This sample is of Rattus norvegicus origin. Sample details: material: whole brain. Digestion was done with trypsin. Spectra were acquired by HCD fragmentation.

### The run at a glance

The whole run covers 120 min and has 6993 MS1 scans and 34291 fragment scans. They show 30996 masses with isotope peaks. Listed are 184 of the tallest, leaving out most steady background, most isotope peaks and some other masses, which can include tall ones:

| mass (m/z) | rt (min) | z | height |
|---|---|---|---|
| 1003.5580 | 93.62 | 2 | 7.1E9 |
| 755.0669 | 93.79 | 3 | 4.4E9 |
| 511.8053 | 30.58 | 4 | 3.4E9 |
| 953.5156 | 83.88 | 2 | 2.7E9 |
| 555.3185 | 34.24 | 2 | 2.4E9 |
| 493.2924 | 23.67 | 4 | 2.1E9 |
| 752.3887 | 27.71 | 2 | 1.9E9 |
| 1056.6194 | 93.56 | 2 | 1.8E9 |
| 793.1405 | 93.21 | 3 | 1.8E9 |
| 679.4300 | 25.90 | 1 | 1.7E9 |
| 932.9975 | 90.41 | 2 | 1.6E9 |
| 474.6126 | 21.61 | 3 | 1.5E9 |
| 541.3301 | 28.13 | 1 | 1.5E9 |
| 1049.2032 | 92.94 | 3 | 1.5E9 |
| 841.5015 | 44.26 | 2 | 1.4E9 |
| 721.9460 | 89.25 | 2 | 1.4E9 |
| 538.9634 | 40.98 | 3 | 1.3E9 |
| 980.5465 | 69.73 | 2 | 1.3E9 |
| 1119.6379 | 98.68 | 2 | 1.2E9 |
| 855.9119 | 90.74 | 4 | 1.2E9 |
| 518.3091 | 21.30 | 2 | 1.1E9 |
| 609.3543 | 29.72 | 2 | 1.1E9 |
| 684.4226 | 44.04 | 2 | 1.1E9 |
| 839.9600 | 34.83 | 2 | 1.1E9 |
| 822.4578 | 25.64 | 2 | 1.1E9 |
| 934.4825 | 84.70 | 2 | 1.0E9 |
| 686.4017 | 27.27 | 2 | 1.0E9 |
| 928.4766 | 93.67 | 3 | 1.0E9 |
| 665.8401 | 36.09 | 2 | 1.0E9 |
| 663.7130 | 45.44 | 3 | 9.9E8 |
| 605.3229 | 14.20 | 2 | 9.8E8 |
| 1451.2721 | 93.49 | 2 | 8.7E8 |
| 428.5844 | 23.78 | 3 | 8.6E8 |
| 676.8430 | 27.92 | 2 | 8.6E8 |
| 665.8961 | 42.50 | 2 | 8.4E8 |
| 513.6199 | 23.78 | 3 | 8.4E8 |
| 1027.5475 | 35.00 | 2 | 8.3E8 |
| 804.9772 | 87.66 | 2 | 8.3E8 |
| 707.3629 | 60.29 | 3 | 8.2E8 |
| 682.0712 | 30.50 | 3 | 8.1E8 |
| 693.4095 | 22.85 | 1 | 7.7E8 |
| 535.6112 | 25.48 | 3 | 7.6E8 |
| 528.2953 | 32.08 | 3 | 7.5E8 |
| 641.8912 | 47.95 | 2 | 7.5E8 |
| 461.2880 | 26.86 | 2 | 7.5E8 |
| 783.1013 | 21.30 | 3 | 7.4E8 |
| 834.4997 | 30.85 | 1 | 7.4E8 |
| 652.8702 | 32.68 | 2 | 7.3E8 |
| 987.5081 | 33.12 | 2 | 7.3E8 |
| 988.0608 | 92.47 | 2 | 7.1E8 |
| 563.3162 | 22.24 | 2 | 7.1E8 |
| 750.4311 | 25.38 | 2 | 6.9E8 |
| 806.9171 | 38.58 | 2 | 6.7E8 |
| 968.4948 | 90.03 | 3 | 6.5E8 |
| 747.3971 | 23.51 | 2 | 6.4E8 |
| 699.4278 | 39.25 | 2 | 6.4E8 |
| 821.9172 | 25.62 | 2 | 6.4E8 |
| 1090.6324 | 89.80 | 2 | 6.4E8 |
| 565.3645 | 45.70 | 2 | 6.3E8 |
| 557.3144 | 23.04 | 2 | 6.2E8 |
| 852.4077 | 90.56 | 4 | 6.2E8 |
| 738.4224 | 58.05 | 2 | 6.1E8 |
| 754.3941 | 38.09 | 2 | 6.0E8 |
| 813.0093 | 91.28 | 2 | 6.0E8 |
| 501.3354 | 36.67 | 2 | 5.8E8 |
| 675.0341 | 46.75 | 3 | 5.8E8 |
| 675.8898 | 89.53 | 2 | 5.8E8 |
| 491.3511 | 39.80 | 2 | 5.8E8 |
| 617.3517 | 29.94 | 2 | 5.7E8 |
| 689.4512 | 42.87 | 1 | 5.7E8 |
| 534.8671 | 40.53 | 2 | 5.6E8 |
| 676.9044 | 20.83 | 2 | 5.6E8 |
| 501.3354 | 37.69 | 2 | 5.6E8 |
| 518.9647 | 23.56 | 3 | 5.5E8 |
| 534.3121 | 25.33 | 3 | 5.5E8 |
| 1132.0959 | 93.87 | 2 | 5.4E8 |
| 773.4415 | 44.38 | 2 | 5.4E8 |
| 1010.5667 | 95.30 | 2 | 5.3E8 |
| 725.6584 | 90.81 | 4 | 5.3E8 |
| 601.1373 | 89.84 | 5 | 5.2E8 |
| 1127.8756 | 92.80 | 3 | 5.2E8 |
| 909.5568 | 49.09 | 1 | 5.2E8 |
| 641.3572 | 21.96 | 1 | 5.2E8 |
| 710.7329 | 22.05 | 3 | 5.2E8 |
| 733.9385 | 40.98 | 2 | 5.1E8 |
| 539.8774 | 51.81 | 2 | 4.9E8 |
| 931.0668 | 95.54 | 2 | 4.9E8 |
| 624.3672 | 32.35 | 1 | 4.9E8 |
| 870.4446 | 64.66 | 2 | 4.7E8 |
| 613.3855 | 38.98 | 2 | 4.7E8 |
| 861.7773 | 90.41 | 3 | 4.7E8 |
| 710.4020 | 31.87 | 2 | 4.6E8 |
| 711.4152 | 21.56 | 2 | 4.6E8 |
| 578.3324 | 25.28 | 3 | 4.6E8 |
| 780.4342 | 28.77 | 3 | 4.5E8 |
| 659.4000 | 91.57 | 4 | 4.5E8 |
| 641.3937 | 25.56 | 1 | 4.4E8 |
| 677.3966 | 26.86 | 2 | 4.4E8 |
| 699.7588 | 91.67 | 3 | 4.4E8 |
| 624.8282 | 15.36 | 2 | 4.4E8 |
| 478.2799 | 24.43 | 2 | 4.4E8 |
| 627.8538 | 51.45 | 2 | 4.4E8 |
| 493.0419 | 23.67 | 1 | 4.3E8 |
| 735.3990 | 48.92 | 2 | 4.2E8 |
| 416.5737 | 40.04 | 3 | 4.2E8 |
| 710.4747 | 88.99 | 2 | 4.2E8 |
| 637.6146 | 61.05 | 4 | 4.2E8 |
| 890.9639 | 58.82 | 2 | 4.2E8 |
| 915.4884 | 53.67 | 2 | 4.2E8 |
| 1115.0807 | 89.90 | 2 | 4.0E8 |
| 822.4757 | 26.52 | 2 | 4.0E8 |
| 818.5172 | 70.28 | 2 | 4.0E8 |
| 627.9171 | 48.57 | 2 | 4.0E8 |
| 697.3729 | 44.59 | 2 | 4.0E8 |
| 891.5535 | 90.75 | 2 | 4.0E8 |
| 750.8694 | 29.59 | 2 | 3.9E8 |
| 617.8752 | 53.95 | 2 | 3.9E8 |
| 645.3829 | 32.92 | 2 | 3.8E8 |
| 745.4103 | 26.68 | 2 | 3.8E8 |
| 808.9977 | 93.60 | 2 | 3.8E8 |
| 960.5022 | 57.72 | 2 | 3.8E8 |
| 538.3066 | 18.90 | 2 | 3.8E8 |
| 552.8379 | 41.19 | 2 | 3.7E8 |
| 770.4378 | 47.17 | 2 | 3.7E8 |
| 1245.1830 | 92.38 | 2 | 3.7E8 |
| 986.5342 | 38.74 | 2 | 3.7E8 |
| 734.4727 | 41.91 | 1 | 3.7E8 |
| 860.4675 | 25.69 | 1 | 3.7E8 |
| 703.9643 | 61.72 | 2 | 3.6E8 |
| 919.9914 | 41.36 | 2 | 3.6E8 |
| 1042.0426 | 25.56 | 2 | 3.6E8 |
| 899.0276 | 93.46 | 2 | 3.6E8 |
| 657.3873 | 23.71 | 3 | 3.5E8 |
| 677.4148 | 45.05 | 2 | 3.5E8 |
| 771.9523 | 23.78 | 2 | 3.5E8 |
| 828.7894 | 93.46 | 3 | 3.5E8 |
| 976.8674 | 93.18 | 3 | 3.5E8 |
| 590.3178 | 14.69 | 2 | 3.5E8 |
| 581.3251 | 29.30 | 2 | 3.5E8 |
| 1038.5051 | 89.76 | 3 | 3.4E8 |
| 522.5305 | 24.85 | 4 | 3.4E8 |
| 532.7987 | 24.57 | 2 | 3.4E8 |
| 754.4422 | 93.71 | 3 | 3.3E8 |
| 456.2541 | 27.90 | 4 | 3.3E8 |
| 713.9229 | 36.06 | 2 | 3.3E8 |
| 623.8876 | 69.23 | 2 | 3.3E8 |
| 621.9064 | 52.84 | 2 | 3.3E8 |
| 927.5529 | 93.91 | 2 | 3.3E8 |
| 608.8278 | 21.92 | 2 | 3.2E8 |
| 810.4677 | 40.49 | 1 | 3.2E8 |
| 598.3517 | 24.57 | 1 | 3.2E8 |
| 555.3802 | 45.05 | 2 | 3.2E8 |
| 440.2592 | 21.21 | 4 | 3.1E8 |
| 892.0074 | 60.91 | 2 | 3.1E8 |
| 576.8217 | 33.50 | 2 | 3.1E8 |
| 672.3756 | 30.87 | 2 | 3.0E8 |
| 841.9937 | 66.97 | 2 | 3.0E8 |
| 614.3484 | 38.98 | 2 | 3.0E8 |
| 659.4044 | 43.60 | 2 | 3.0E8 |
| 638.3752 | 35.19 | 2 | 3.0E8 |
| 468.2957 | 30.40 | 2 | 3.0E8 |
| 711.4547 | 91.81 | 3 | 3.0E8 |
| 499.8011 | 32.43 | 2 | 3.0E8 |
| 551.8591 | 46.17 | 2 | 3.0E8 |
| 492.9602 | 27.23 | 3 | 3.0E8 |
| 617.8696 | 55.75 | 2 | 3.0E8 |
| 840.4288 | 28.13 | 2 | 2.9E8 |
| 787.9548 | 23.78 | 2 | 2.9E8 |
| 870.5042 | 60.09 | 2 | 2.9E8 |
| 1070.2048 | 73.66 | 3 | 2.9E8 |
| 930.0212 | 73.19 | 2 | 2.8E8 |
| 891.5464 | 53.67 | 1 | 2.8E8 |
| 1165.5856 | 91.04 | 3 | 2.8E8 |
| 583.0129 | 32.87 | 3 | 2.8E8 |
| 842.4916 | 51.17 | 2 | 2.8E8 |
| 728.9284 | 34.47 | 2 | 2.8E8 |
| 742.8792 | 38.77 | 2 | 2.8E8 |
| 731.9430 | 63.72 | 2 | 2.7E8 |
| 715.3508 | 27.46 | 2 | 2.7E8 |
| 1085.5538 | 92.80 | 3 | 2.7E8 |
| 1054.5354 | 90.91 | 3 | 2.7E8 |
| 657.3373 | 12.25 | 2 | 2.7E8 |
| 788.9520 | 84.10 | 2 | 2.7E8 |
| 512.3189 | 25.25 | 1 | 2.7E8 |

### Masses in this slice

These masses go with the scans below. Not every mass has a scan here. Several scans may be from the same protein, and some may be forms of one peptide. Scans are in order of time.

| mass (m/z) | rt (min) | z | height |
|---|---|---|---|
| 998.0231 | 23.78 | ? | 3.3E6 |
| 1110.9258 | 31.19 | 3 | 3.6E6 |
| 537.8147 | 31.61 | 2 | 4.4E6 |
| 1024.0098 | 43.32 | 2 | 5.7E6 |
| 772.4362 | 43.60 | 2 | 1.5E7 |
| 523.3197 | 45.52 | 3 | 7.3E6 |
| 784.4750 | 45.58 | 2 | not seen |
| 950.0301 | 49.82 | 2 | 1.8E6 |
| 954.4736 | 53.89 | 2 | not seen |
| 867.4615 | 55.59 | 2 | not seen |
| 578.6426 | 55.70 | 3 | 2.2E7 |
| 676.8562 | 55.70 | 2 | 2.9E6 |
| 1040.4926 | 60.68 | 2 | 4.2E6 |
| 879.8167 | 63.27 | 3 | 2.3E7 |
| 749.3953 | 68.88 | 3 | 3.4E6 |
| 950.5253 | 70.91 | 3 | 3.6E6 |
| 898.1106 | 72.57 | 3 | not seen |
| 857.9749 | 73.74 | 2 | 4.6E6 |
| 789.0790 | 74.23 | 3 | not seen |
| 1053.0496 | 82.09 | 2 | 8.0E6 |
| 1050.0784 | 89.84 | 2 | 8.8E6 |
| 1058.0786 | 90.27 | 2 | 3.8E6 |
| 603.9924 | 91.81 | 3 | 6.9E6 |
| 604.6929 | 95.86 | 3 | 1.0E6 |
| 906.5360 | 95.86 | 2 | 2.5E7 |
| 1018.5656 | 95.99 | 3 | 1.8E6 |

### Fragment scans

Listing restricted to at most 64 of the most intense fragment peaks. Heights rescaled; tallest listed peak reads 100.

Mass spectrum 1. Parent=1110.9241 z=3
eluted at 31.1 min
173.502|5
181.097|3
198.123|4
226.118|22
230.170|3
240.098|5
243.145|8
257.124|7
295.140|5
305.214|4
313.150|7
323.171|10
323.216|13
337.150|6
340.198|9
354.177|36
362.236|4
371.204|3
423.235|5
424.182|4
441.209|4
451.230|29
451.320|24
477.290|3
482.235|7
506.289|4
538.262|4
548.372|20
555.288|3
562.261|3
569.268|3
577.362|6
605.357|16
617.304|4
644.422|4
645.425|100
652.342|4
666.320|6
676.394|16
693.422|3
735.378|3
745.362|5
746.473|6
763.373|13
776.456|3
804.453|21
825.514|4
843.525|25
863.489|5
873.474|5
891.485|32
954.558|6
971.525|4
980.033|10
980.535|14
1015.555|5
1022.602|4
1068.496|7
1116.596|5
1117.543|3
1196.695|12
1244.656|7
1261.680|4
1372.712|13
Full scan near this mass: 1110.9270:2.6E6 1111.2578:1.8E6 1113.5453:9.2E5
Proposed sequence: (+304.21)-GSGVAQSPQQQPPQQPSQPQQPTPPK(+304.21)
Match probability: 99%
From: Phosphofurin acidic cluster sorting protein 1 (Pacs1, O88588)
Identified fragments: int(PQ-CO) 198.123 | int(PQ) 226.118 | int(QQ) 257.124 | int(QSP-H2O) 295.140 | intact tag 305.214 | int(QSP) 313.150 | int(QPP) 323.171 | y3^2 323.216 | int(PQQ) 354.177 | b1 362.236 | int(QSPQ) 441.209 | int(QQPP) 451.230 | y1 451.320 | y6-H2O^2 477.290 | int(PQQQ) 482.235 | b3 506.289 | int(PQQPS) 538.262 | y2 548.372 | a4 577.362 | b4 605.357 | y3 645.425 | int(PQQPSQ) 666.320 | b5 676.394 | y4 746.473 | a6 776.456 | b6 804.453 | y5-H2O 825.514 | y5 843.525 | a7 863.489 | b7-H2O 873.474 | b7 891.485 | y6-NH3 954.558 | y15^2 980.033 | y15^2+i 980.535 | b9 1116.596 | y8 1196.695 | b10 1244.656 | b11 1372.712

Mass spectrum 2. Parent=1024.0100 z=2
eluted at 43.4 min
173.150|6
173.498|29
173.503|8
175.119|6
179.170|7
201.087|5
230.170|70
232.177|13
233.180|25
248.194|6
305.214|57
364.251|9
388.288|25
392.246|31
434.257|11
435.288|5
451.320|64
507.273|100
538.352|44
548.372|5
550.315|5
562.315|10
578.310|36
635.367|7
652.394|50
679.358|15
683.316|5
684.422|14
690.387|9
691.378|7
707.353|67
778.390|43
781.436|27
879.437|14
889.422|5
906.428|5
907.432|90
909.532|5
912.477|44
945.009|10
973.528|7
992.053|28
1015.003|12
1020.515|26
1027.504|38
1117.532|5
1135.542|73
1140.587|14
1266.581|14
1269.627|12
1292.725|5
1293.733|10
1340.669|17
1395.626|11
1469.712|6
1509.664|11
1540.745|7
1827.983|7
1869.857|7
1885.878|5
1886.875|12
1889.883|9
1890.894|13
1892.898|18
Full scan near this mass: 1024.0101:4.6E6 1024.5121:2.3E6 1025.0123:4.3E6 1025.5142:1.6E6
Proposed sequence: (+304.21)-SDAEAEIDMENSK(+304.21)
Match probability: 99%
From: Talin 2 (Tln2, D3ZA84)
Identified fragments: int(AE) 201.087 | intact tag 305.214 | a1 364.251 | b1 392.246 | y1 451.320 | b2 507.273 | y2 538.352 | a3 550.315 | b3 578.310 | y3-NH3 635.367 | y3 652.394 | a4 679.358 | b4 707.353 | b5 778.390 | y4 781.436 | a6 879.437 | b6-H2O 889.422 | b6 907.432 | y5 912.477 | precursor-H2O^2 1015.003 | b7 1020.515 | y6 1027.504 | b8-H2O 1117.532 | b8 1135.542 | y7 1140.587 | b9 1266.581 | y8 1269.627 | y9 1340.669 | b10 1395.626 | y10 1469.712 | b11 1509.664 | y11 1540.745

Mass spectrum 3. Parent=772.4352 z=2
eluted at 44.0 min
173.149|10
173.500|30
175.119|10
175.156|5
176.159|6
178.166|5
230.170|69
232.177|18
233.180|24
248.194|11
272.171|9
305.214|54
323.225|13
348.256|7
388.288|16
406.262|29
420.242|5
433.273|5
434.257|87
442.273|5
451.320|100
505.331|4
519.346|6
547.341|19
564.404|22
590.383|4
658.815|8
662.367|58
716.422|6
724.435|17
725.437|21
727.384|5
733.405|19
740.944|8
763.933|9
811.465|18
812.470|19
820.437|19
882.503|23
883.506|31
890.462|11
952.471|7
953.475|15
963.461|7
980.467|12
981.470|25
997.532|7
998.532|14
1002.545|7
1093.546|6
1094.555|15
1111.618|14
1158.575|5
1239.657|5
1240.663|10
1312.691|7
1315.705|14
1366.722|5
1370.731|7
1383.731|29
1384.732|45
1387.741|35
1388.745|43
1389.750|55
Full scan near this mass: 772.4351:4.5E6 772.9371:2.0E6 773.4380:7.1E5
Proposed sequence: (+304.21)-ELDASC(+57.02)IK(+304.21)
Match probability: 80%
Could also be: (+304.21)-EIDASC(+57.02)IK(+304.21) (20%)
From: Ephrin type-A receptor 7 (Epha7, P54759)
Identified fragments under the best match: intact tag 305.214 | a1 406.262 | b1 434.257 | y1 451.320 | a2 519.346 | b2 547.341 | y2 564.404 | b3 662.367 | y3 724.435 | b4 733.405 | y4 811.465 | b5 820.437 | y5 882.503 | a6 952.471 | b6 980.467 | y6 997.532 | b7 1093.546

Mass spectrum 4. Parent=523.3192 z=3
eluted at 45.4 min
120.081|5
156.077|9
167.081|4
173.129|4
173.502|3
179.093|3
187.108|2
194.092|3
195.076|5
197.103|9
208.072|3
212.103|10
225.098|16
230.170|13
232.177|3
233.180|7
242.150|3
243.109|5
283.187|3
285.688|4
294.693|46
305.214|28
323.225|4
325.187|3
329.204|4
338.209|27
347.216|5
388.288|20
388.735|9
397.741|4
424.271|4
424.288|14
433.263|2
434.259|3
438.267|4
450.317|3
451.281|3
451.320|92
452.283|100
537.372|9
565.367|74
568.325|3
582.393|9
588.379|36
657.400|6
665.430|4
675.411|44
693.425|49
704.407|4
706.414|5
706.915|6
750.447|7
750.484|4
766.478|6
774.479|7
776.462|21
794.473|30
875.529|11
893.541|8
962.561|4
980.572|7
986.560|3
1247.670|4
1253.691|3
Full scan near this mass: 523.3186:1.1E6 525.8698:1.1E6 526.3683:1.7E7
Proposed sequence: (+304.21)-FIQTVSHK(+304.21)
Match probability: 99%
From: von Willebrand factor A domain-containing protein 8 (Vwa8, A0A0G2K3W1)
Identified fragments: F immonium 120.081 | int(VS) 187.108 | int(SH-CO) 197.103 | int(SH) 225.098 | int(IQ) 242.150 | y2^2 294.693 | intact tag 305.214 | y3-H2O^2 329.204 | y3^2 338.209 | a1 424.288 | y5^2 438.267 | y1 451.320 | b1 452.283 | a2 537.372 | b2 565.367 | y2 588.379 | y3-H2O 657.400 | a3 665.430 | y3 675.411 | b3 693.425 | a4 766.478 | y4 774.479 | b4-H2O 776.462 | b4 794.473 | y5 875.529 | b5 893.541 | b6-H2O 962.561 | b6 980.572 | y6-NH3 986.560

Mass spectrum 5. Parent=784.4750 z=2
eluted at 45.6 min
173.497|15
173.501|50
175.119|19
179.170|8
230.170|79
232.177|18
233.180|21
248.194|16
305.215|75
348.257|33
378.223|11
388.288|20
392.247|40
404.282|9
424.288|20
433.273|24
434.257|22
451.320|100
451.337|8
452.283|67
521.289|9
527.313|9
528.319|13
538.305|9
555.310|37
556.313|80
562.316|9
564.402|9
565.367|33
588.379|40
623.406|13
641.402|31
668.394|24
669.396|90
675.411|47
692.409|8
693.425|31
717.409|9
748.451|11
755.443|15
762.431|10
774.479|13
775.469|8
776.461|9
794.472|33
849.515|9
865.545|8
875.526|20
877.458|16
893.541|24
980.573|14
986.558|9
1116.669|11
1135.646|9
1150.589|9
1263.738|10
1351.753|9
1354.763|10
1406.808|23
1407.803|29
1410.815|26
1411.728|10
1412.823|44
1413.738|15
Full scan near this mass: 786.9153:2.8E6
The same neutral mass as scan 4, in a different charge state and at about the same time. Recurring here: scan 4's b4, b5, b6, y1, y2, y3, y4 and y5.
Proposed sequence: (+304.21)-FIQTVSHK(+304.21)
Match probability: 99%
From: von Willebrand factor A domain-containing protein 8 (Vwa8, A0A0G2K3W1)
Identified fragments: intact tag 305.215 | a1 424.288 | y1 451.320 | b1 452.283 | b2 565.367 | y2 588.379 | y3 675.411 | b3 693.425 | y4 774.479 | precursor-H2O^2 775.469 | b4-H2O 776.461 | b4 794.472 | a5 865.545 | y5 875.526 | b5 893.541 | b6 980.573 | y6-NH3 986.558 | y7 1116.669

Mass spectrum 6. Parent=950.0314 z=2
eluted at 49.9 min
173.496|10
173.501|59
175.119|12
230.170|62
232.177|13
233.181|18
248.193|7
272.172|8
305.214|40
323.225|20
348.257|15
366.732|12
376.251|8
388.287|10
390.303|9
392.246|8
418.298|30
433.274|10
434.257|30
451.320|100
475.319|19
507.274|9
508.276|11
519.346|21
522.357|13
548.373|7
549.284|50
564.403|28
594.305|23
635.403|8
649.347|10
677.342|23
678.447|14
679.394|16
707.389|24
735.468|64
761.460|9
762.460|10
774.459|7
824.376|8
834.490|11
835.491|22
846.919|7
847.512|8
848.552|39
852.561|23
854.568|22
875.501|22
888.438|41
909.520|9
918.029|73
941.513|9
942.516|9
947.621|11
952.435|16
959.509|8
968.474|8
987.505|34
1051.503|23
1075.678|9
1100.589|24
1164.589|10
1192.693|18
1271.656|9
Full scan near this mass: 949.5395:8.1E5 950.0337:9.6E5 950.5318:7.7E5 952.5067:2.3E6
Proposed sequence: (+304.21)-EDQM(+15.99)QVIGNLK(+304.21)
Match probability: 99%
From: Talin 2 (Tln2, D3ZA84)
Identified fragments: intact tag 305.214 | b1 434.257 | y1 451.320 | b2 549.284 | y2 564.403 | a3 649.347 | b3 677.342 | y3 678.447 | y4 735.468 | b4 824.376 | y5 848.552 | b5-CH4SO 888.438 | precursor-CH4SO^2 918.029 | precursor-NH3^2 941.513 | y6 947.621 | b5 952.435 | b6-CH4SO 987.505 | b6 1051.503 | y7 1075.678 | b7-CH4SO 1100.589 | b7 1164.589 | b9-CH4SO 1271.656

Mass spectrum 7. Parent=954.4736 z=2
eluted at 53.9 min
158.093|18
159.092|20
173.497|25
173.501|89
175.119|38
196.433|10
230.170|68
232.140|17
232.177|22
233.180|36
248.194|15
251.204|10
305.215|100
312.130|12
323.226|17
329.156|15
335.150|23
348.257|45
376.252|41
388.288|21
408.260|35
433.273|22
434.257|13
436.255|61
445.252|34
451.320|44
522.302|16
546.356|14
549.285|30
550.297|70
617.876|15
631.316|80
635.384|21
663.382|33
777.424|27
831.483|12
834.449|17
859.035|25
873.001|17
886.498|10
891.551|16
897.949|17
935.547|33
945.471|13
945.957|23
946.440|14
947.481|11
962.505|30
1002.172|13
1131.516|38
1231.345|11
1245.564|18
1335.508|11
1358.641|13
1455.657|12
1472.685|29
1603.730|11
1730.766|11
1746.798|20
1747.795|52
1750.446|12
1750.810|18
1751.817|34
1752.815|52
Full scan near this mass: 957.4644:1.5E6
Proposed sequence: (+304.21)-MNINGQWEGEVNGR
Match probability: 99%
From: Crk-like protein (Crkl, Q5U2U2)
Identified fragments: y1-NH3 158.093 | W immonium 159.092 | y1 175.119 | y2 232.140 | intact tag 305.215 | y3-NH3 329.156 | a1 408.260 | b1 436.255 | y4 445.252 | a2 522.302 | b2 550.297 | y6 631.316 | a3 635.384 | b3 663.382 | b4 777.424 | b5 834.449 | precursor-H2O^2 945.471 | precursor-NH3^2 945.957 | y8 946.440 | b6 962.505 | y10 1131.516 | y11 1245.564 | y12 1358.641 | y13-NH3 1455.657 | y13 1472.685

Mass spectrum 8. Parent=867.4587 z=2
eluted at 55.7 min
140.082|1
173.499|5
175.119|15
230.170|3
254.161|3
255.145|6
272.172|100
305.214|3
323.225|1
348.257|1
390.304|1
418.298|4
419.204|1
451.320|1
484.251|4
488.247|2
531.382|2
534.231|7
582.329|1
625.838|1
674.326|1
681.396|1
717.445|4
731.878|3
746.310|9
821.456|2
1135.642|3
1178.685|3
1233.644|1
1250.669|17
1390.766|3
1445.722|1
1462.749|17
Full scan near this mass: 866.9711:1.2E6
Proposed sequence: (+304.21)-LIADFRDDPDPR
Match probability: 99%
From: Aspartate aminotransferase, cytoplasmic (Got1, P13221)
Identified fragments: y1 175.119 | y2-H2O 254.161 | y2-NH3 255.145 | y2 272.172 | intact tag 305.214 | a1 390.304 | b1 418.298 | int(DFR) 419.204 | y4 484.251 | b2 531.382 | int(DFRD) 534.231 | b8^2 625.838 | b4 717.445 | b10^2 731.878 | b7 1135.642 | b8-NH3 1233.644 | b8 1250.669 | b10-NH3 1445.722 | b10 1462.749

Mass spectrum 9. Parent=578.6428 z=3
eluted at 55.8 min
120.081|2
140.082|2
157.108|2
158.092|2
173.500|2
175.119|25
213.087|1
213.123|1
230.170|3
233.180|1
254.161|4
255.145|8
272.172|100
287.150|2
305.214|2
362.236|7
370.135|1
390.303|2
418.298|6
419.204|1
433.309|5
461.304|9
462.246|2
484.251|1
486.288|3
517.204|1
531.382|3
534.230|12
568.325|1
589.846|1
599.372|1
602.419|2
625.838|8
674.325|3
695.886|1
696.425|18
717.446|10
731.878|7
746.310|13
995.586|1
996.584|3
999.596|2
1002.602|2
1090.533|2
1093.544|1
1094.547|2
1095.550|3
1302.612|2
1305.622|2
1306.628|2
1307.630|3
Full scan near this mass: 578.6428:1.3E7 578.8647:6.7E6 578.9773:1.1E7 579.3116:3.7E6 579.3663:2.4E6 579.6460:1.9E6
Same neutral mass as scan 8, at another charge and at about the same time. The peaks in common include that scan's b1, b2, b4, b8^2, b10^2, y1, y2 and y4.
Proposed sequence: (+304.21)-LIADFRDDPDPR
Match probability: 99%
From: Aspartate aminotransferase, cytoplasmic (Got1, P13221)
Identified fragments: F immonium 120.081 | y1-H2O 157.108 | y1-NH3 158.092 | y1 175.119 | int(DP) 213.087 | y2-H2O 254.161 | y2-NH3 255.145 | y2 272.172 | intact tag 305.214 | a1 390.303 | b1 418.298 | int(DFR) 419.204 | y4 484.251 | b2 531.382 | int(DFRD) 534.230 | b7^2 568.325 | b3 602.419 | b8^2 625.838 | b4 717.446 | b10^2 731.878 | b6-H2O 1002.602

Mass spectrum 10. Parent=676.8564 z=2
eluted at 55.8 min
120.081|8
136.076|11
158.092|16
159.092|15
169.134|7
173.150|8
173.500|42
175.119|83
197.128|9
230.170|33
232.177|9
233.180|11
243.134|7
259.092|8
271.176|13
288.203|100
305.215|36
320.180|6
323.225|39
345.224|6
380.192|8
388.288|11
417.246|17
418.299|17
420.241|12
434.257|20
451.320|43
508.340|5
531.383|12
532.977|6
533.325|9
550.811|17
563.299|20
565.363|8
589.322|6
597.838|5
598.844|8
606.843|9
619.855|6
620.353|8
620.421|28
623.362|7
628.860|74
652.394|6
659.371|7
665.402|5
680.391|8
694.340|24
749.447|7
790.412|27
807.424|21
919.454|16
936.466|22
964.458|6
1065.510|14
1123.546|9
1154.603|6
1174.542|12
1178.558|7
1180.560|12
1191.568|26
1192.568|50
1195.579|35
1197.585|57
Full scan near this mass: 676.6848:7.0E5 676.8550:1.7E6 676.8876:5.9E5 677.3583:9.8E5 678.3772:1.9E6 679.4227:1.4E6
Proposed sequence: (+304.21)-EEMLEEIR
Match probability: 99%
From: LRR binding FLII interacting protein 1 (Lrrfip1, A0ABK0M8G1)
Identified fragments: y1-NH3 158.092 | y1 175.119 | y2-NH3 271.176 | y2 288.203 | intact tag 305.215 | y3 417.246 | b1 434.257 | b2 563.299 | y5 659.371 | b3 694.340 | y6 790.412 | b4 807.424 | y7 919.454 | b5 936.466 | b6 1065.510

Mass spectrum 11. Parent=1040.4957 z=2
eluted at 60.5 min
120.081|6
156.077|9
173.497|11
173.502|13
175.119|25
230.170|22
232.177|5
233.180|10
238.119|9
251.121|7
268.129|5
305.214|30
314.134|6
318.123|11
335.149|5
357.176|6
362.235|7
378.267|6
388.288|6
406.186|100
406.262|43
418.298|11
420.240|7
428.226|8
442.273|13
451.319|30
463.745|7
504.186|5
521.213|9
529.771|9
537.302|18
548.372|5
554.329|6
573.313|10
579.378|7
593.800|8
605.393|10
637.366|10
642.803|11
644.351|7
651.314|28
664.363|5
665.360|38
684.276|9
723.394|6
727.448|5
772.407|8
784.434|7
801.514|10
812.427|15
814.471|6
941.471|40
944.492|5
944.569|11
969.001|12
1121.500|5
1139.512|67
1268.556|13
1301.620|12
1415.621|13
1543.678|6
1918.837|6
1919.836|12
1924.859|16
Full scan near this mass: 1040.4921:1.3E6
Proposed sequence: (+304.21)-TMQFEPSTAVYDAC(+57.02)R
Match probability: 99%
From: Talin 2 (Tln2, D3ZA84)
Identified fragments: F immonium 120.081 | y1 175.119 | intact tag 305.214 | int(EPS) 314.134 | y2-NH3 318.123 | y2 335.149 | int(PSTA) 357.176 | a1 378.267 | y3 406.186 | b1 406.262 | y4-NH3 504.186 | y4 521.213 | b2 537.302 | a3 637.366 | b3 665.360 | y5 684.276 | a4 784.434 | b4 812.427 | b5 941.471 | y10-H2O 1121.500 | y10 1139.512 | y11 1268.556 | y12 1415.621 | y13 1543.678

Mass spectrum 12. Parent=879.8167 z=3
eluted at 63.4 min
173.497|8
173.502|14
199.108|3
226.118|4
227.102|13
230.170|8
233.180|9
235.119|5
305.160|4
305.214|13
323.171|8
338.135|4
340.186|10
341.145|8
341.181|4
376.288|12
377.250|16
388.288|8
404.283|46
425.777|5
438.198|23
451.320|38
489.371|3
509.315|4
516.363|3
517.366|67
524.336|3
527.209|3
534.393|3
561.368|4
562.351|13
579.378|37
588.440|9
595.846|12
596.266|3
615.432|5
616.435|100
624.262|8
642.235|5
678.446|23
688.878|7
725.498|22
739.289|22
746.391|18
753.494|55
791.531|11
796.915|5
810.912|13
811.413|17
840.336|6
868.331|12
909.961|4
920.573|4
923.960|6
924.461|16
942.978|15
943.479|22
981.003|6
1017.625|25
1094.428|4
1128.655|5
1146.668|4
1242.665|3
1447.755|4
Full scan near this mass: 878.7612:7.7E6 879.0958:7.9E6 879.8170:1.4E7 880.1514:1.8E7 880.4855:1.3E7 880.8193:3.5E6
Proposed sequence: (+304.21)-VLVHPPQDGEDEPELVQK(+304.21)
Match probability: 99%
From: ATP-dependent Clp protease proteolytic subunit (Clpp, A6KQT9)
Identified fragments: int(EP-CO) 199.108 | int(PQ) 226.118 | int(EP) 227.102 | int(HP) 235.119 | intact tag 305.214 | int(PPQ) 323.171 | int(PEL) 340.186 | int(PQD) 341.145 | a1 376.288 | b4^2 377.250 | b1 404.283 | b5^2 425.777 | int(PPQD) 438.198 | y1 451.320 | a2 489.371 | y6^2 509.315 | b2 517.366 | int(PQDGE) 527.209 | y2-H2O 561.368 | y2-NH3 562.351 | y2 579.378 | a3 588.440 | b8^2 595.846 | b3 616.435 | int(PPQDGE) 624.262 | int(PQDGED) 642.235 | y3 678.446 | b10^2 688.878 | a4 725.498 | b11^2 746.391 | b4 753.494 | y4 791.531 | b12^2 810.912 | b12^2+i 811.413 | y5 920.573 | b14^2 923.960 | y14^2 942.978 | y14^2+i 943.479 | y6 1017.625 | y7-H2O 1128.655 | y7 1146.668 | y10 1447.755

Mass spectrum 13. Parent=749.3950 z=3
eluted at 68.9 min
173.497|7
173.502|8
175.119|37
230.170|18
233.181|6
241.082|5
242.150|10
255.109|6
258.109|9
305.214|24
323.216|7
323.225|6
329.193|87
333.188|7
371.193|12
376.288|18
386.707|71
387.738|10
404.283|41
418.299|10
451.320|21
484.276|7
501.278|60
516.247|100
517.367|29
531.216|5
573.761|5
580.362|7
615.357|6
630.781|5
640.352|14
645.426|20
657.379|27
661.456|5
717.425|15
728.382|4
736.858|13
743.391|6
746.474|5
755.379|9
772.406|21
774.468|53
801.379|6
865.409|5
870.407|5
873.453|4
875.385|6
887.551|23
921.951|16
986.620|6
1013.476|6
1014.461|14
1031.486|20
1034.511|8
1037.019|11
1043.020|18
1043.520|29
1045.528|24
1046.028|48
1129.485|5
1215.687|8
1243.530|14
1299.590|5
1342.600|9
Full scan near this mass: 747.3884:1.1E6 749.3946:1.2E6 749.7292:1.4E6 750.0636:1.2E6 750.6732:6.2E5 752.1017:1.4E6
Proposed sequence: (+304.21)-VLQELVNDGSDDRPAGTR
Match probability: 99%
From: PDZ and LIM domain protein 3 (Pdlim3, Q66HS7)
Identified fragments: y1 175.119 | int(LQ) 242.150 | int(QE) 258.109 | intact tag 305.214 | y6^2 329.193 | y3 333.188 | int(LQE) 371.193 | a1 376.288 | y7^2 386.707 | b1 404.283 | int(LQEL) 484.276 | y5 501.278 | y10^2 516.247 | b2 517.367 | y11^2 573.761 | y12^2 630.781 | y6-NH3 640.352 | b3 645.426 | y6 657.379 | y14^2 736.858 | precursor-H2O^3 743.391 | a4 746.474 | y7-NH3 755.379 | y7 772.406 | b4 774.468 | y15^2 801.379 | y16^2 865.409 | y8-NH3 870.407 | b13^2 873.453 | b5 887.551 | y17^2 921.951 | b6 986.620 | y10-H2O 1013.476 | y10-NH3 1014.461 | y10 1031.486 | y11-NH3 1129.485 | b8 1215.687 | y12-NH3 1243.530 | y13-NH3 1342.600

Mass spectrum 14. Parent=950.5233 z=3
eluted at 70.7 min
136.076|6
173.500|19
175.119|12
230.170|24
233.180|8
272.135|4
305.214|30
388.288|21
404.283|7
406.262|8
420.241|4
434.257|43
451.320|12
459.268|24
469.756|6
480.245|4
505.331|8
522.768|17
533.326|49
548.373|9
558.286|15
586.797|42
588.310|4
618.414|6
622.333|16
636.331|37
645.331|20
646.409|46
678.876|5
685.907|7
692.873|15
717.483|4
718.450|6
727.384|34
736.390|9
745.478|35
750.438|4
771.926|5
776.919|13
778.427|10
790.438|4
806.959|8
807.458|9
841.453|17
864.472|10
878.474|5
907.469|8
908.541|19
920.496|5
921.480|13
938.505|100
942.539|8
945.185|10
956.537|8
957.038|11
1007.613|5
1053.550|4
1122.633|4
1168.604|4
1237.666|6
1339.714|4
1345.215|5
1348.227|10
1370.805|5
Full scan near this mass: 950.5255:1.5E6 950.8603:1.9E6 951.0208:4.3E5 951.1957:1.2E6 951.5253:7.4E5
Proposed sequence: (+304.21)-EVIVYVDDNQK(+304.21)PPVGEGLNR
Match probability: 99%
From: Nuclear pore complex protein Nup98-Nup96 (Nup98, P49793)
Identified fragments: Y immonium 136.076 | y1 175.119 | y2-NH3 272.135 | intact tag 305.214 | a1 406.262 | b1 434.257 | y4 459.268 | y9^2 469.756 | int(PPVGE) 480.245 | a2 505.331 | b2 533.326 | y5 588.310 | a3 618.414 | y6 645.331 | b3 646.409 | y10^2 685.907 | a4 717.483 | b4 745.478 | int(DNQK(+304.21)) 790.438 | y12^2 806.959 | y12^2+i 807.458 | y8 841.453 | y13^2 864.472 | b5 908.541 | y9-H2O 920.496 | y9-NH3 921.480 | y9 938.505 | b11^2 956.537 | b11^2+i 957.038 | b6 1007.613 | b7 1122.633 | b8 1237.666 | y10 1370.805

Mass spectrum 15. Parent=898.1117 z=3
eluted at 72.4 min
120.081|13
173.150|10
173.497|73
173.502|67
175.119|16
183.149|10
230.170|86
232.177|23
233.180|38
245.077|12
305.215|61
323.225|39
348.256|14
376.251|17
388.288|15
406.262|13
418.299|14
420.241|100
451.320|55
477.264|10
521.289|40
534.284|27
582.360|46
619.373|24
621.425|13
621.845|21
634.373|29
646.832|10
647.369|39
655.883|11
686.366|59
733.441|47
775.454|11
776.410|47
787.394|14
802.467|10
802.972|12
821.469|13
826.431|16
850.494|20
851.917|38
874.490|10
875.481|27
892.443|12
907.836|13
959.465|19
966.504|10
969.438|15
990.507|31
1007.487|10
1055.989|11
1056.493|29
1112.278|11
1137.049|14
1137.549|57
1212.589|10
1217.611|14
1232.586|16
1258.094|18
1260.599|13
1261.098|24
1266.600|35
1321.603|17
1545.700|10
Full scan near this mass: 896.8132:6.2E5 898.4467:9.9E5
Proposed sequence: (+304.21)-DGGIEVDESDEFIREDMK(+304.21)
Match probability: 99%
From: Stromal interaction molecule 2 (Stim2, A0A8I6A6S4)
Identified fragments: F immonium 120.081 | intact tag 305.215 | b1 420.241 | y1 451.320 | b2 477.264 | b3 534.284 | y2 582.360 | a4 619.373 | y7^2 621.845 | b4 647.369 | y8^2 686.366 | b5 776.410 | y10^2 787.394 | y4 826.431 | y11^2 851.917 | b6 875.481 | precursor-NH3^3 892.443 | b7 990.507 | b16^2 1055.989 | y17^2 1137.049 | b10 1321.603

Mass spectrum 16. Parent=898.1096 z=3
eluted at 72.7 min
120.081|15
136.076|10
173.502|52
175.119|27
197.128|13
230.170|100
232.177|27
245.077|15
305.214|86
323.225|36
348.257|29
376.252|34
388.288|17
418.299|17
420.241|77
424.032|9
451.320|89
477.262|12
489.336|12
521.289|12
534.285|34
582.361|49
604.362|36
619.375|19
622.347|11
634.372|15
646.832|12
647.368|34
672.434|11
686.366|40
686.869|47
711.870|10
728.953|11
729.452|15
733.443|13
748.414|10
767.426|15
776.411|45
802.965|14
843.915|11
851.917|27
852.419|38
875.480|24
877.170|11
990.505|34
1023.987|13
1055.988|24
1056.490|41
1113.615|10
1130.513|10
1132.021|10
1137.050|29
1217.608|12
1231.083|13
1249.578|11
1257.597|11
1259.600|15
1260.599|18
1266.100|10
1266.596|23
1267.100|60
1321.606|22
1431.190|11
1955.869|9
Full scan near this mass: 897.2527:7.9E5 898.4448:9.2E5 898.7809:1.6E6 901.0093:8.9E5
Same precursor as scan 15 and at about the same time. The peaks in common include that scan's b7, b10, b16^2, y1, y2, y8^2, y11^2 and y17^2.
Proposed sequence: (+304.21)-DGGIEVDESDEFIREDMK(+304.21)
Match probability: 99%
From: Stromal interaction molecule 2 (Stim2, A0A8I6A6S4)
Identified fragments: F immonium 120.081 | intact tag 305.214 | b1 420.241 | y1 451.320 | b2 477.262 | b3 534.285 | y2 582.361 | a4 619.375 | b4 647.368 | y8^2 686.366 | y8^2+i 686.869 | a5 748.414 | b5 776.411 | y11^2 851.917 | y11^2+i 852.419 | b6 875.480 | b7 990.505 | b16^2 1055.988 | b16^2+i 1056.490 | y17^2 1137.050 | b10 1321.606

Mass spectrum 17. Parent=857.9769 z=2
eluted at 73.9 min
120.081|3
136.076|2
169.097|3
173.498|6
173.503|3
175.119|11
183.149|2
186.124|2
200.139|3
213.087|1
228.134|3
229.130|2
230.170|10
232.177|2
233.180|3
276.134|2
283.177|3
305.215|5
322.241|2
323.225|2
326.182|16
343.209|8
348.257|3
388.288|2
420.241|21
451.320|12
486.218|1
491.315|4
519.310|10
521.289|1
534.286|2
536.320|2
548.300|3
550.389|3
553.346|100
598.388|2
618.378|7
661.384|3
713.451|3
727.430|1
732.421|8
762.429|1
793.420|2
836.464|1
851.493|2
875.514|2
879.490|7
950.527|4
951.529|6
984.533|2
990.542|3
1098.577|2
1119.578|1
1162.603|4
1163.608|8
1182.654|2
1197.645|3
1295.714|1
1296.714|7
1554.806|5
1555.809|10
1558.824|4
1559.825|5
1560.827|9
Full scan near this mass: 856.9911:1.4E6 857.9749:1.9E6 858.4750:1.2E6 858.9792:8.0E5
Proposed sequence: (+304.21)-DVVNFAPDPLPAR
Match probability: 99%
From: Cytosolic endo-beta-N-acetylglucosaminidase (Engase, A6HL61)
Identified fragments: F immonium 120.081 | int(AP) 169.097 | y1 175.119 | int(PD) 213.087 | y2-NH3 229.130 | intact tag 305.215 | y3-NH3 326.182 | y3 343.209 | b1 420.241 | a2 491.315 | b2 519.310 | y5-NH3 536.320 | y5 553.346 | b3 618.378 | b4 732.421 | y8 836.464 | a5 851.493 | b5 879.490 | b6 950.527 | b8 1162.603 | y12 1295.714

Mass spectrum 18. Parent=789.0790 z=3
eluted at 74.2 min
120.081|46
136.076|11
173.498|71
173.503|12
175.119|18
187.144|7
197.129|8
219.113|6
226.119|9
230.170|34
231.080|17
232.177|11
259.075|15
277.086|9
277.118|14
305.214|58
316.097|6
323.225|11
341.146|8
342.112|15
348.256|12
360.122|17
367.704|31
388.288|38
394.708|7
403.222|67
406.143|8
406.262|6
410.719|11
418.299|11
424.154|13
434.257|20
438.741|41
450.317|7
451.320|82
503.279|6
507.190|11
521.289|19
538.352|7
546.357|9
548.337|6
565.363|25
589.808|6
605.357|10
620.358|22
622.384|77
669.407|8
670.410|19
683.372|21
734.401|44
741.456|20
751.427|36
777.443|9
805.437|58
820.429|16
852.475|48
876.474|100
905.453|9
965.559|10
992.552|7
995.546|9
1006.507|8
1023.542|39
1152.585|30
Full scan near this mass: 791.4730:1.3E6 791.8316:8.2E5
Proposed sequence: (+304.21)-ESVNAAFEM(+15.99)TLTEGNK(+304.21)
Match probability: 99%
From: Enoyl-CoA hydratase, mitochondrial (Echs1, P14604)
Identified fragments: F immonium 120.081 | int(AF) 219.113 | int(EM(+15.99)-H2O) 259.075 | int(EM(+15.99)) 277.086 | int(FE) 277.118 | intact tag 305.214 | y4-NH3^2 367.704 | int(FEM(+15.99)-H2O) 406.143 | a1 406.262 | int(FEM(+15.99)) 424.154 | b1 434.257 | y1 451.320 | b2-H2O 503.279 | b2 521.289 | y2-NH3 548.337 | y2 565.363 | y3-NH3 605.357 | b3 620.358 | y3 622.384 | b4 734.401 | y4 751.427 | a5 777.443 | b5 805.437 | y5 852.475 | b6 876.474 | y6 965.559 | a7 995.546 | b7 1023.542 | b8 1152.585

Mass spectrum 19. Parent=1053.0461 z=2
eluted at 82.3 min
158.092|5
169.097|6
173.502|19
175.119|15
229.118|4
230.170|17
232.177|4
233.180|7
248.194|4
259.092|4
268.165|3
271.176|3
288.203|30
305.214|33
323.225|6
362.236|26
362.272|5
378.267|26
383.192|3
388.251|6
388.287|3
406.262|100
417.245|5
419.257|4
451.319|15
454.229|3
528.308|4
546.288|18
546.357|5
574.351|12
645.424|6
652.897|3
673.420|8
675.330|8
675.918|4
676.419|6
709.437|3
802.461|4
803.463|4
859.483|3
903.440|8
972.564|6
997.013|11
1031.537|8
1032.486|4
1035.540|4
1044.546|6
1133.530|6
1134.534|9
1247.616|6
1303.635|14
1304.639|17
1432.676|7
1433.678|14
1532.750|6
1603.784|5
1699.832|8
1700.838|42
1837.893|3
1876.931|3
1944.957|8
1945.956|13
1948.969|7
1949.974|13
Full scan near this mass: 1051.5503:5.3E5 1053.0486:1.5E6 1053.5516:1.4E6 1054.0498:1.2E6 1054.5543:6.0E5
Proposed sequence: (+304.21)-TPAVEGLTEVEEEELR
Match probability: 99%
From: Tumor protein D54 (Tpd52l2, Q6PCT3)
Identified fragments: y1-NH3 158.092 | int(PA) 169.097 | y1 175.119 | int(VE) 229.118 | int(EE) 259.092 | int(PAV) 268.165 | y2-NH3 271.176 | y2 288.203 | intact tag 305.214 | a1 378.267 | b1 406.262 | y3 417.245 | int(PAVEG) 454.229 | y4 546.288 | a3 546.357 | b3 574.351 | a4 645.424 | b4 673.420 | y5 675.330 | b5 802.461 | b6 859.483 | y7 903.440 | b7 972.564 | y8 1032.486 | y9 1133.530 | y11 1303.635 | y11+i 1304.639 | y12 1432.676 | y15 1699.832

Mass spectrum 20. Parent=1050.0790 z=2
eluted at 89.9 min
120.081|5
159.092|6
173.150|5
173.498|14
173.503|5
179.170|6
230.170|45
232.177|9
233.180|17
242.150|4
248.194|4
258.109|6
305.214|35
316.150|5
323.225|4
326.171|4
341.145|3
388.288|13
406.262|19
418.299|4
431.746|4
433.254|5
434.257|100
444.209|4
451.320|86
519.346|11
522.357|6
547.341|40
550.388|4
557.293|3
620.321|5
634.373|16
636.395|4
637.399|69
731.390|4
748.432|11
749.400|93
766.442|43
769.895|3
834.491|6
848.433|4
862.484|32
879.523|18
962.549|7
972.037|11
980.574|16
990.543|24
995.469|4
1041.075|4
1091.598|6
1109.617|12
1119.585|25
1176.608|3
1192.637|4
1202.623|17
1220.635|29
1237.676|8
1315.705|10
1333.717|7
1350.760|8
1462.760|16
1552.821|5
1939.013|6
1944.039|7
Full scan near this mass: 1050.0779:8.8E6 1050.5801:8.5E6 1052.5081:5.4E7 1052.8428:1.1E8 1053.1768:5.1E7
Proposed sequence: (+304.21)-EISDLQETIEWK(+304.21)
Match probability: 99%
From: LRR binding FLII interacting protein 1 (Lrrfip1, A0ABK0M8G1)
Identified fragments: W immonium 159.092 | int(LQ) 242.150 | int(QE) 258.109 | intact tag 305.214 | int(ISD) 316.150 | a1 406.262 | b1 434.257 | int(SDLQ) 444.209 | y1 451.320 | a2 519.346 | b2 547.341 | b3 634.373 | y2 637.399 | b4-H2O 731.390 | y3-H2O 748.432 | b4 749.400 | y3 766.442 | a5 834.491 | b5 862.484 | y4 879.523 | a6 962.549 | y5 980.574 | b6 990.543 | precursor-H2O^2 1041.075 | y6-H2O 1091.598 | y6 1109.617 | b7 1119.585 | a8 1192.637 | b8-H2O 1202.623 | b8 1220.635 | y7 1237.676 | b9-H2O 1315.705 | b9 1333.717 | y8 1350.760 | b10 1462.760 | y10 1552.821

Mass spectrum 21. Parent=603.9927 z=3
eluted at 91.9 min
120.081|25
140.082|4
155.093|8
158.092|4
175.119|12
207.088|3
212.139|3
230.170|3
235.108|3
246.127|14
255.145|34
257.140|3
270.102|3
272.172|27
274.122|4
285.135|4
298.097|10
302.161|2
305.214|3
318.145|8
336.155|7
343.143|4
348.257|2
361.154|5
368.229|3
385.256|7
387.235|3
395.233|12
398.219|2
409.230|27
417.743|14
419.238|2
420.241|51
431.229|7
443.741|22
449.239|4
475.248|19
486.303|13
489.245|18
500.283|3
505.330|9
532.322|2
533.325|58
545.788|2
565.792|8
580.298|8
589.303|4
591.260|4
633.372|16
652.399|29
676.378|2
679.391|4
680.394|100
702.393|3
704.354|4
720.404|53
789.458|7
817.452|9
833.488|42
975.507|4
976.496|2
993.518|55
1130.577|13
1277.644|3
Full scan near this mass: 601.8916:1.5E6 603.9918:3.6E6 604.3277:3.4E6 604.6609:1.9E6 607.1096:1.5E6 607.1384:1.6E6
Proposed sequence: (+304.21)-DLFHC(+57.02)LSFTIPR
Match probability: 99%
From: Murinoglobulin-1 (Mug1, Q03626)
Identified fragments: F immonium 120.081 | y1-NH3 158.092 | y1 175.119 | int(SF) 235.108 | int(C(+57.02)L-CO) 246.127 | y2-NH3 255.145 | int(FH-CO) 257.140 | int(HC(+57.02)-CO) 270.102 | y2 272.172 | int(C(+57.02)L) 274.122 | int(FH) 285.135 | int(HC(+57.02)) 298.097 | intact tag 305.214 | int(SFT-H2O) 318.145 | int(SFT) 336.155 | int(C(+57.02)LS-H2O) 343.143 | int(C(+57.02)LS) 361.154 | y3-NH3 368.229 | y3 385.256 | int(LFH) 398.219 | b4^2 409.230 | b1 420.241 | int(LSFT) 449.239 | y4 486.303 | b5^2 489.245 | a2 505.330 | b2 533.325 | b6^2 545.788 | y9^2 565.792 | b7-H2O^2 580.298 | b7^2 589.303 | y5 633.372 | a3 652.399 | b3 680.394 | y6-H2O 702.393 | b9-H2O^2 704.354 | y6 720.404 | a4 789.458 | b4 817.452 | y7 833.488 | y8-H2O 975.507 | y8-NH3 976.496 | y8 993.518 | y9 1130.577 | y10 1277.644

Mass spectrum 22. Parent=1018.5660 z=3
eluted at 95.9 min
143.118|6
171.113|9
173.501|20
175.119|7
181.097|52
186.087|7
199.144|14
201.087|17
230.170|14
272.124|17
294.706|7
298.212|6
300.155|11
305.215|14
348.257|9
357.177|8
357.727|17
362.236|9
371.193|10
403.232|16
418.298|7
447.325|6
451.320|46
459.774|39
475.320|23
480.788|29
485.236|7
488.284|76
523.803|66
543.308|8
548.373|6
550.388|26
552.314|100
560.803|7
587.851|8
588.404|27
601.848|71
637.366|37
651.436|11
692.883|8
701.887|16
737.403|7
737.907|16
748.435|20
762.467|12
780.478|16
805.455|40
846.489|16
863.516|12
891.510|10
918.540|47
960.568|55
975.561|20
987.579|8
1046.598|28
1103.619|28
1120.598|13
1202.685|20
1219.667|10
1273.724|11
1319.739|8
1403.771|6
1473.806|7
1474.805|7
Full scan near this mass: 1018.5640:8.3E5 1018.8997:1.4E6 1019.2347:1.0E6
Proposed sequence: (+304.21)-GLLC(+57.02)GLGAGVAEAVVVVC(+57.02)PM(+15.99)ETVK(+304.21)
Match probability: 90%
From: Tricarboxylate transport protein, mitochondrial (Slc25a1, P32089)
Identified fragments: int(GAG) 186.087 | int(AEA) 272.124 | int(VVV) 298.212 | int(VAE) 300.155 | intact tag 305.215 | int(GVAE) 357.177 | b1 362.236 | int(VAEA) 371.193 | a2 447.325 | y1 451.320 | b2 475.320 | y2 550.388 | b3 588.404 | y3 651.436 | b4 748.435 | y4-H2O 762.467 | y4 780.478 | b5 805.455 | y5-CH4SO 863.516 | b6 918.540 | y6-CH4SO 960.568 | b7 975.561 | b8 1046.598 | b9 1103.619 | y7-CH4SO 1120.598 | b10 1202.685 | y8-CH4SO 1219.667 | b11 1273.724 | b13 1473.806 | b13+i 1474.805

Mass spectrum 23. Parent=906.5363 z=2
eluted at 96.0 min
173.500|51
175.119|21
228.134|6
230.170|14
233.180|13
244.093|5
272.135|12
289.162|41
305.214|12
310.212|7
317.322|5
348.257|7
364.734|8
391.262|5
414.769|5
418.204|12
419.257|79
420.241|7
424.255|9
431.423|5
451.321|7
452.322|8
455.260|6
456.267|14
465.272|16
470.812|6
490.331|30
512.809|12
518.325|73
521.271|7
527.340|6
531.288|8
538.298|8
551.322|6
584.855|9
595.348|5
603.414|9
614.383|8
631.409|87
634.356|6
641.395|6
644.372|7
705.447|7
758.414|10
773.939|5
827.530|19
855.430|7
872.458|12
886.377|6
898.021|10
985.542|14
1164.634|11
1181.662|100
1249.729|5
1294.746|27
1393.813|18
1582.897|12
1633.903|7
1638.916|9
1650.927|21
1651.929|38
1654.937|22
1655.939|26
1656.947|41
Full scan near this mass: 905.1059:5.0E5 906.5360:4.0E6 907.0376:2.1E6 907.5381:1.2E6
Proposed sequence: (+304.21)-NVLPVLNNLLENR
Match probability: 99%
From: von Willebrand factor A domain-containing protein 8 (Vwa8, A0A0G2K3W1)
Identified fragments: y1 175.119 | int(LN) 228.134 | int(EN) 244.093 | y2-NH3 272.135 | y2 289.162 | intact tag 305.214 | int(VLP) 310.212 | a1 391.262 | y3 418.204 | b1 419.257 | int(PVLN) 424.255 | int(LNNL) 455.260 | a2 490.331 | b2 518.325 | y4 531.288 | int(PVLNN) 538.298 | a3 603.414 | b3-NH3 614.383 | b3 631.409 | y5 644.372 | y6 758.414 | b5 827.530 | y7-NH3 855.430 | y7 872.458 | precursor-NH3^2 898.021 | y8 985.542 | y10-NH3 1164.634 | y10 1181.662 | y11 1294.746 | y12 1393.813

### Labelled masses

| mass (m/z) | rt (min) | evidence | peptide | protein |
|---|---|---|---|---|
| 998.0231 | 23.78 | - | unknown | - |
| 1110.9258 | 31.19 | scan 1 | (+304.21)-GSGVAQSPQQQPPQQPSQPQQPTPPK(+304.21) | Pacs1 |
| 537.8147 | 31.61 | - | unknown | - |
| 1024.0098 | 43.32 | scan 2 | (+304.21)-SDAEAEIDMENSK(+304.21) | Tln2 |
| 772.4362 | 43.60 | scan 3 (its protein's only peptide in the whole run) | (+304.21)-ELDASC(+57.02)IK(+304.21) (I or L uncertain) | Epha7 (rests on one peptide) |
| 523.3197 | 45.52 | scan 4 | (+304.21)-FIQTVSHK(+304.21) | Vwa8 |
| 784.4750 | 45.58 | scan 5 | (+304.21)-FIQTVSHK(+304.21) | Vwa8 |
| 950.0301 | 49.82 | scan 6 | (+304.21)-EDQM(+15.99)QVIGNLK(+304.21) | Tln2 |
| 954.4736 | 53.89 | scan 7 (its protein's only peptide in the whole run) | (+304.21)-MNINGQWEGEVNGR | Crkl (rests on one peptide) |
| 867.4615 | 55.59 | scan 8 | (+304.21)-LIADFRDDPDPR | Got1 |
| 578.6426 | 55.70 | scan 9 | (+304.21)-LIADFRDDPDPR | Got1 |
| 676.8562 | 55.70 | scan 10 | (+304.21)-EEMLEEIR | Lrrfip1 |
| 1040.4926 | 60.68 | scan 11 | (+304.21)-TMQFEPSTAVYDAC(+57.02)R | Tln2 |
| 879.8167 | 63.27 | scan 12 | (+304.21)-VLVHPPQDGEDEPELVQK(+304.21) | Clpp |
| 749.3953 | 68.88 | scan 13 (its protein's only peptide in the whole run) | (+304.21)-VLQELVNDGSDDRPAGTR | Pdlim3 (rests on one peptide) |
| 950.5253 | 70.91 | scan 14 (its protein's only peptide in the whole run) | (+304.21)-EVIVYVDDNQK(+304.21)PPVGEGLNR | Nup98 (rests on one peptide) |
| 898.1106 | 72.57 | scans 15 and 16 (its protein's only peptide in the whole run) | (+304.21)-DGGIEVDESDEFIREDMK(+304.21) | Stim2 (rests on one peptide) |
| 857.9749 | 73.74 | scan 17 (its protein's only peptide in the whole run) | (+304.21)-DVVNFAPDPLPAR | Engase (rests on one peptide) |
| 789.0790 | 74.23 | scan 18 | (+304.21)-ESVNAAFEM(+15.99)TLTEGNK(+304.21) | Echs1 |
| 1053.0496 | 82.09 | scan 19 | (+304.21)-TPAVEGLTEVEEEELR | Tpd52l2 |
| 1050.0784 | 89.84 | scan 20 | (+304.21)-EISDLQETIEWK(+304.21) | Lrrfip1 |
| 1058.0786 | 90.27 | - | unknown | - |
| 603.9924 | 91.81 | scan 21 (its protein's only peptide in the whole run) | (+304.21)-DLFHC(+57.02)LSFTIPR | Mug1 (rests on one peptide) |
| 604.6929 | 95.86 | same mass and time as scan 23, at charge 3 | (+304.21)-NVLPVLNNLLENR | Vwa8 |
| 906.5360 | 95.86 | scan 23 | (+304.21)-NVLPVLNNLLENR | Vwa8 |
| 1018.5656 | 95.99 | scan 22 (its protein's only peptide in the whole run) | (+304.21)-GLLC(+57.02)GLGAGVAEAVVVVC(+57.02)PM(+15.99)ETVK(+304.21) | Slc25a1 (rests on one peptide) |

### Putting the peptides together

- Scans 2, 6 and 11: 3 peptides of Talin 2 (Tln2, D3ZA84). These scans cover residues 20-34, 847-859 and 1300-1310 of its 2559 residues.
- Scans 4, 5 and 23: 2 peptides of von Willebrand factor A domain-containing protein 8 (Vwa8, A0A0G2K3W1). These scans cover residues 183-195 and 420-427 of its 1905 residues.
- Scans 10 and 20: 2 peptides of LRR binding FLII interacting protein 1 (Lrrfip1, A0ABK0M8G1). These scans cover residues 421-428 and 440-451 of its 1032 residues.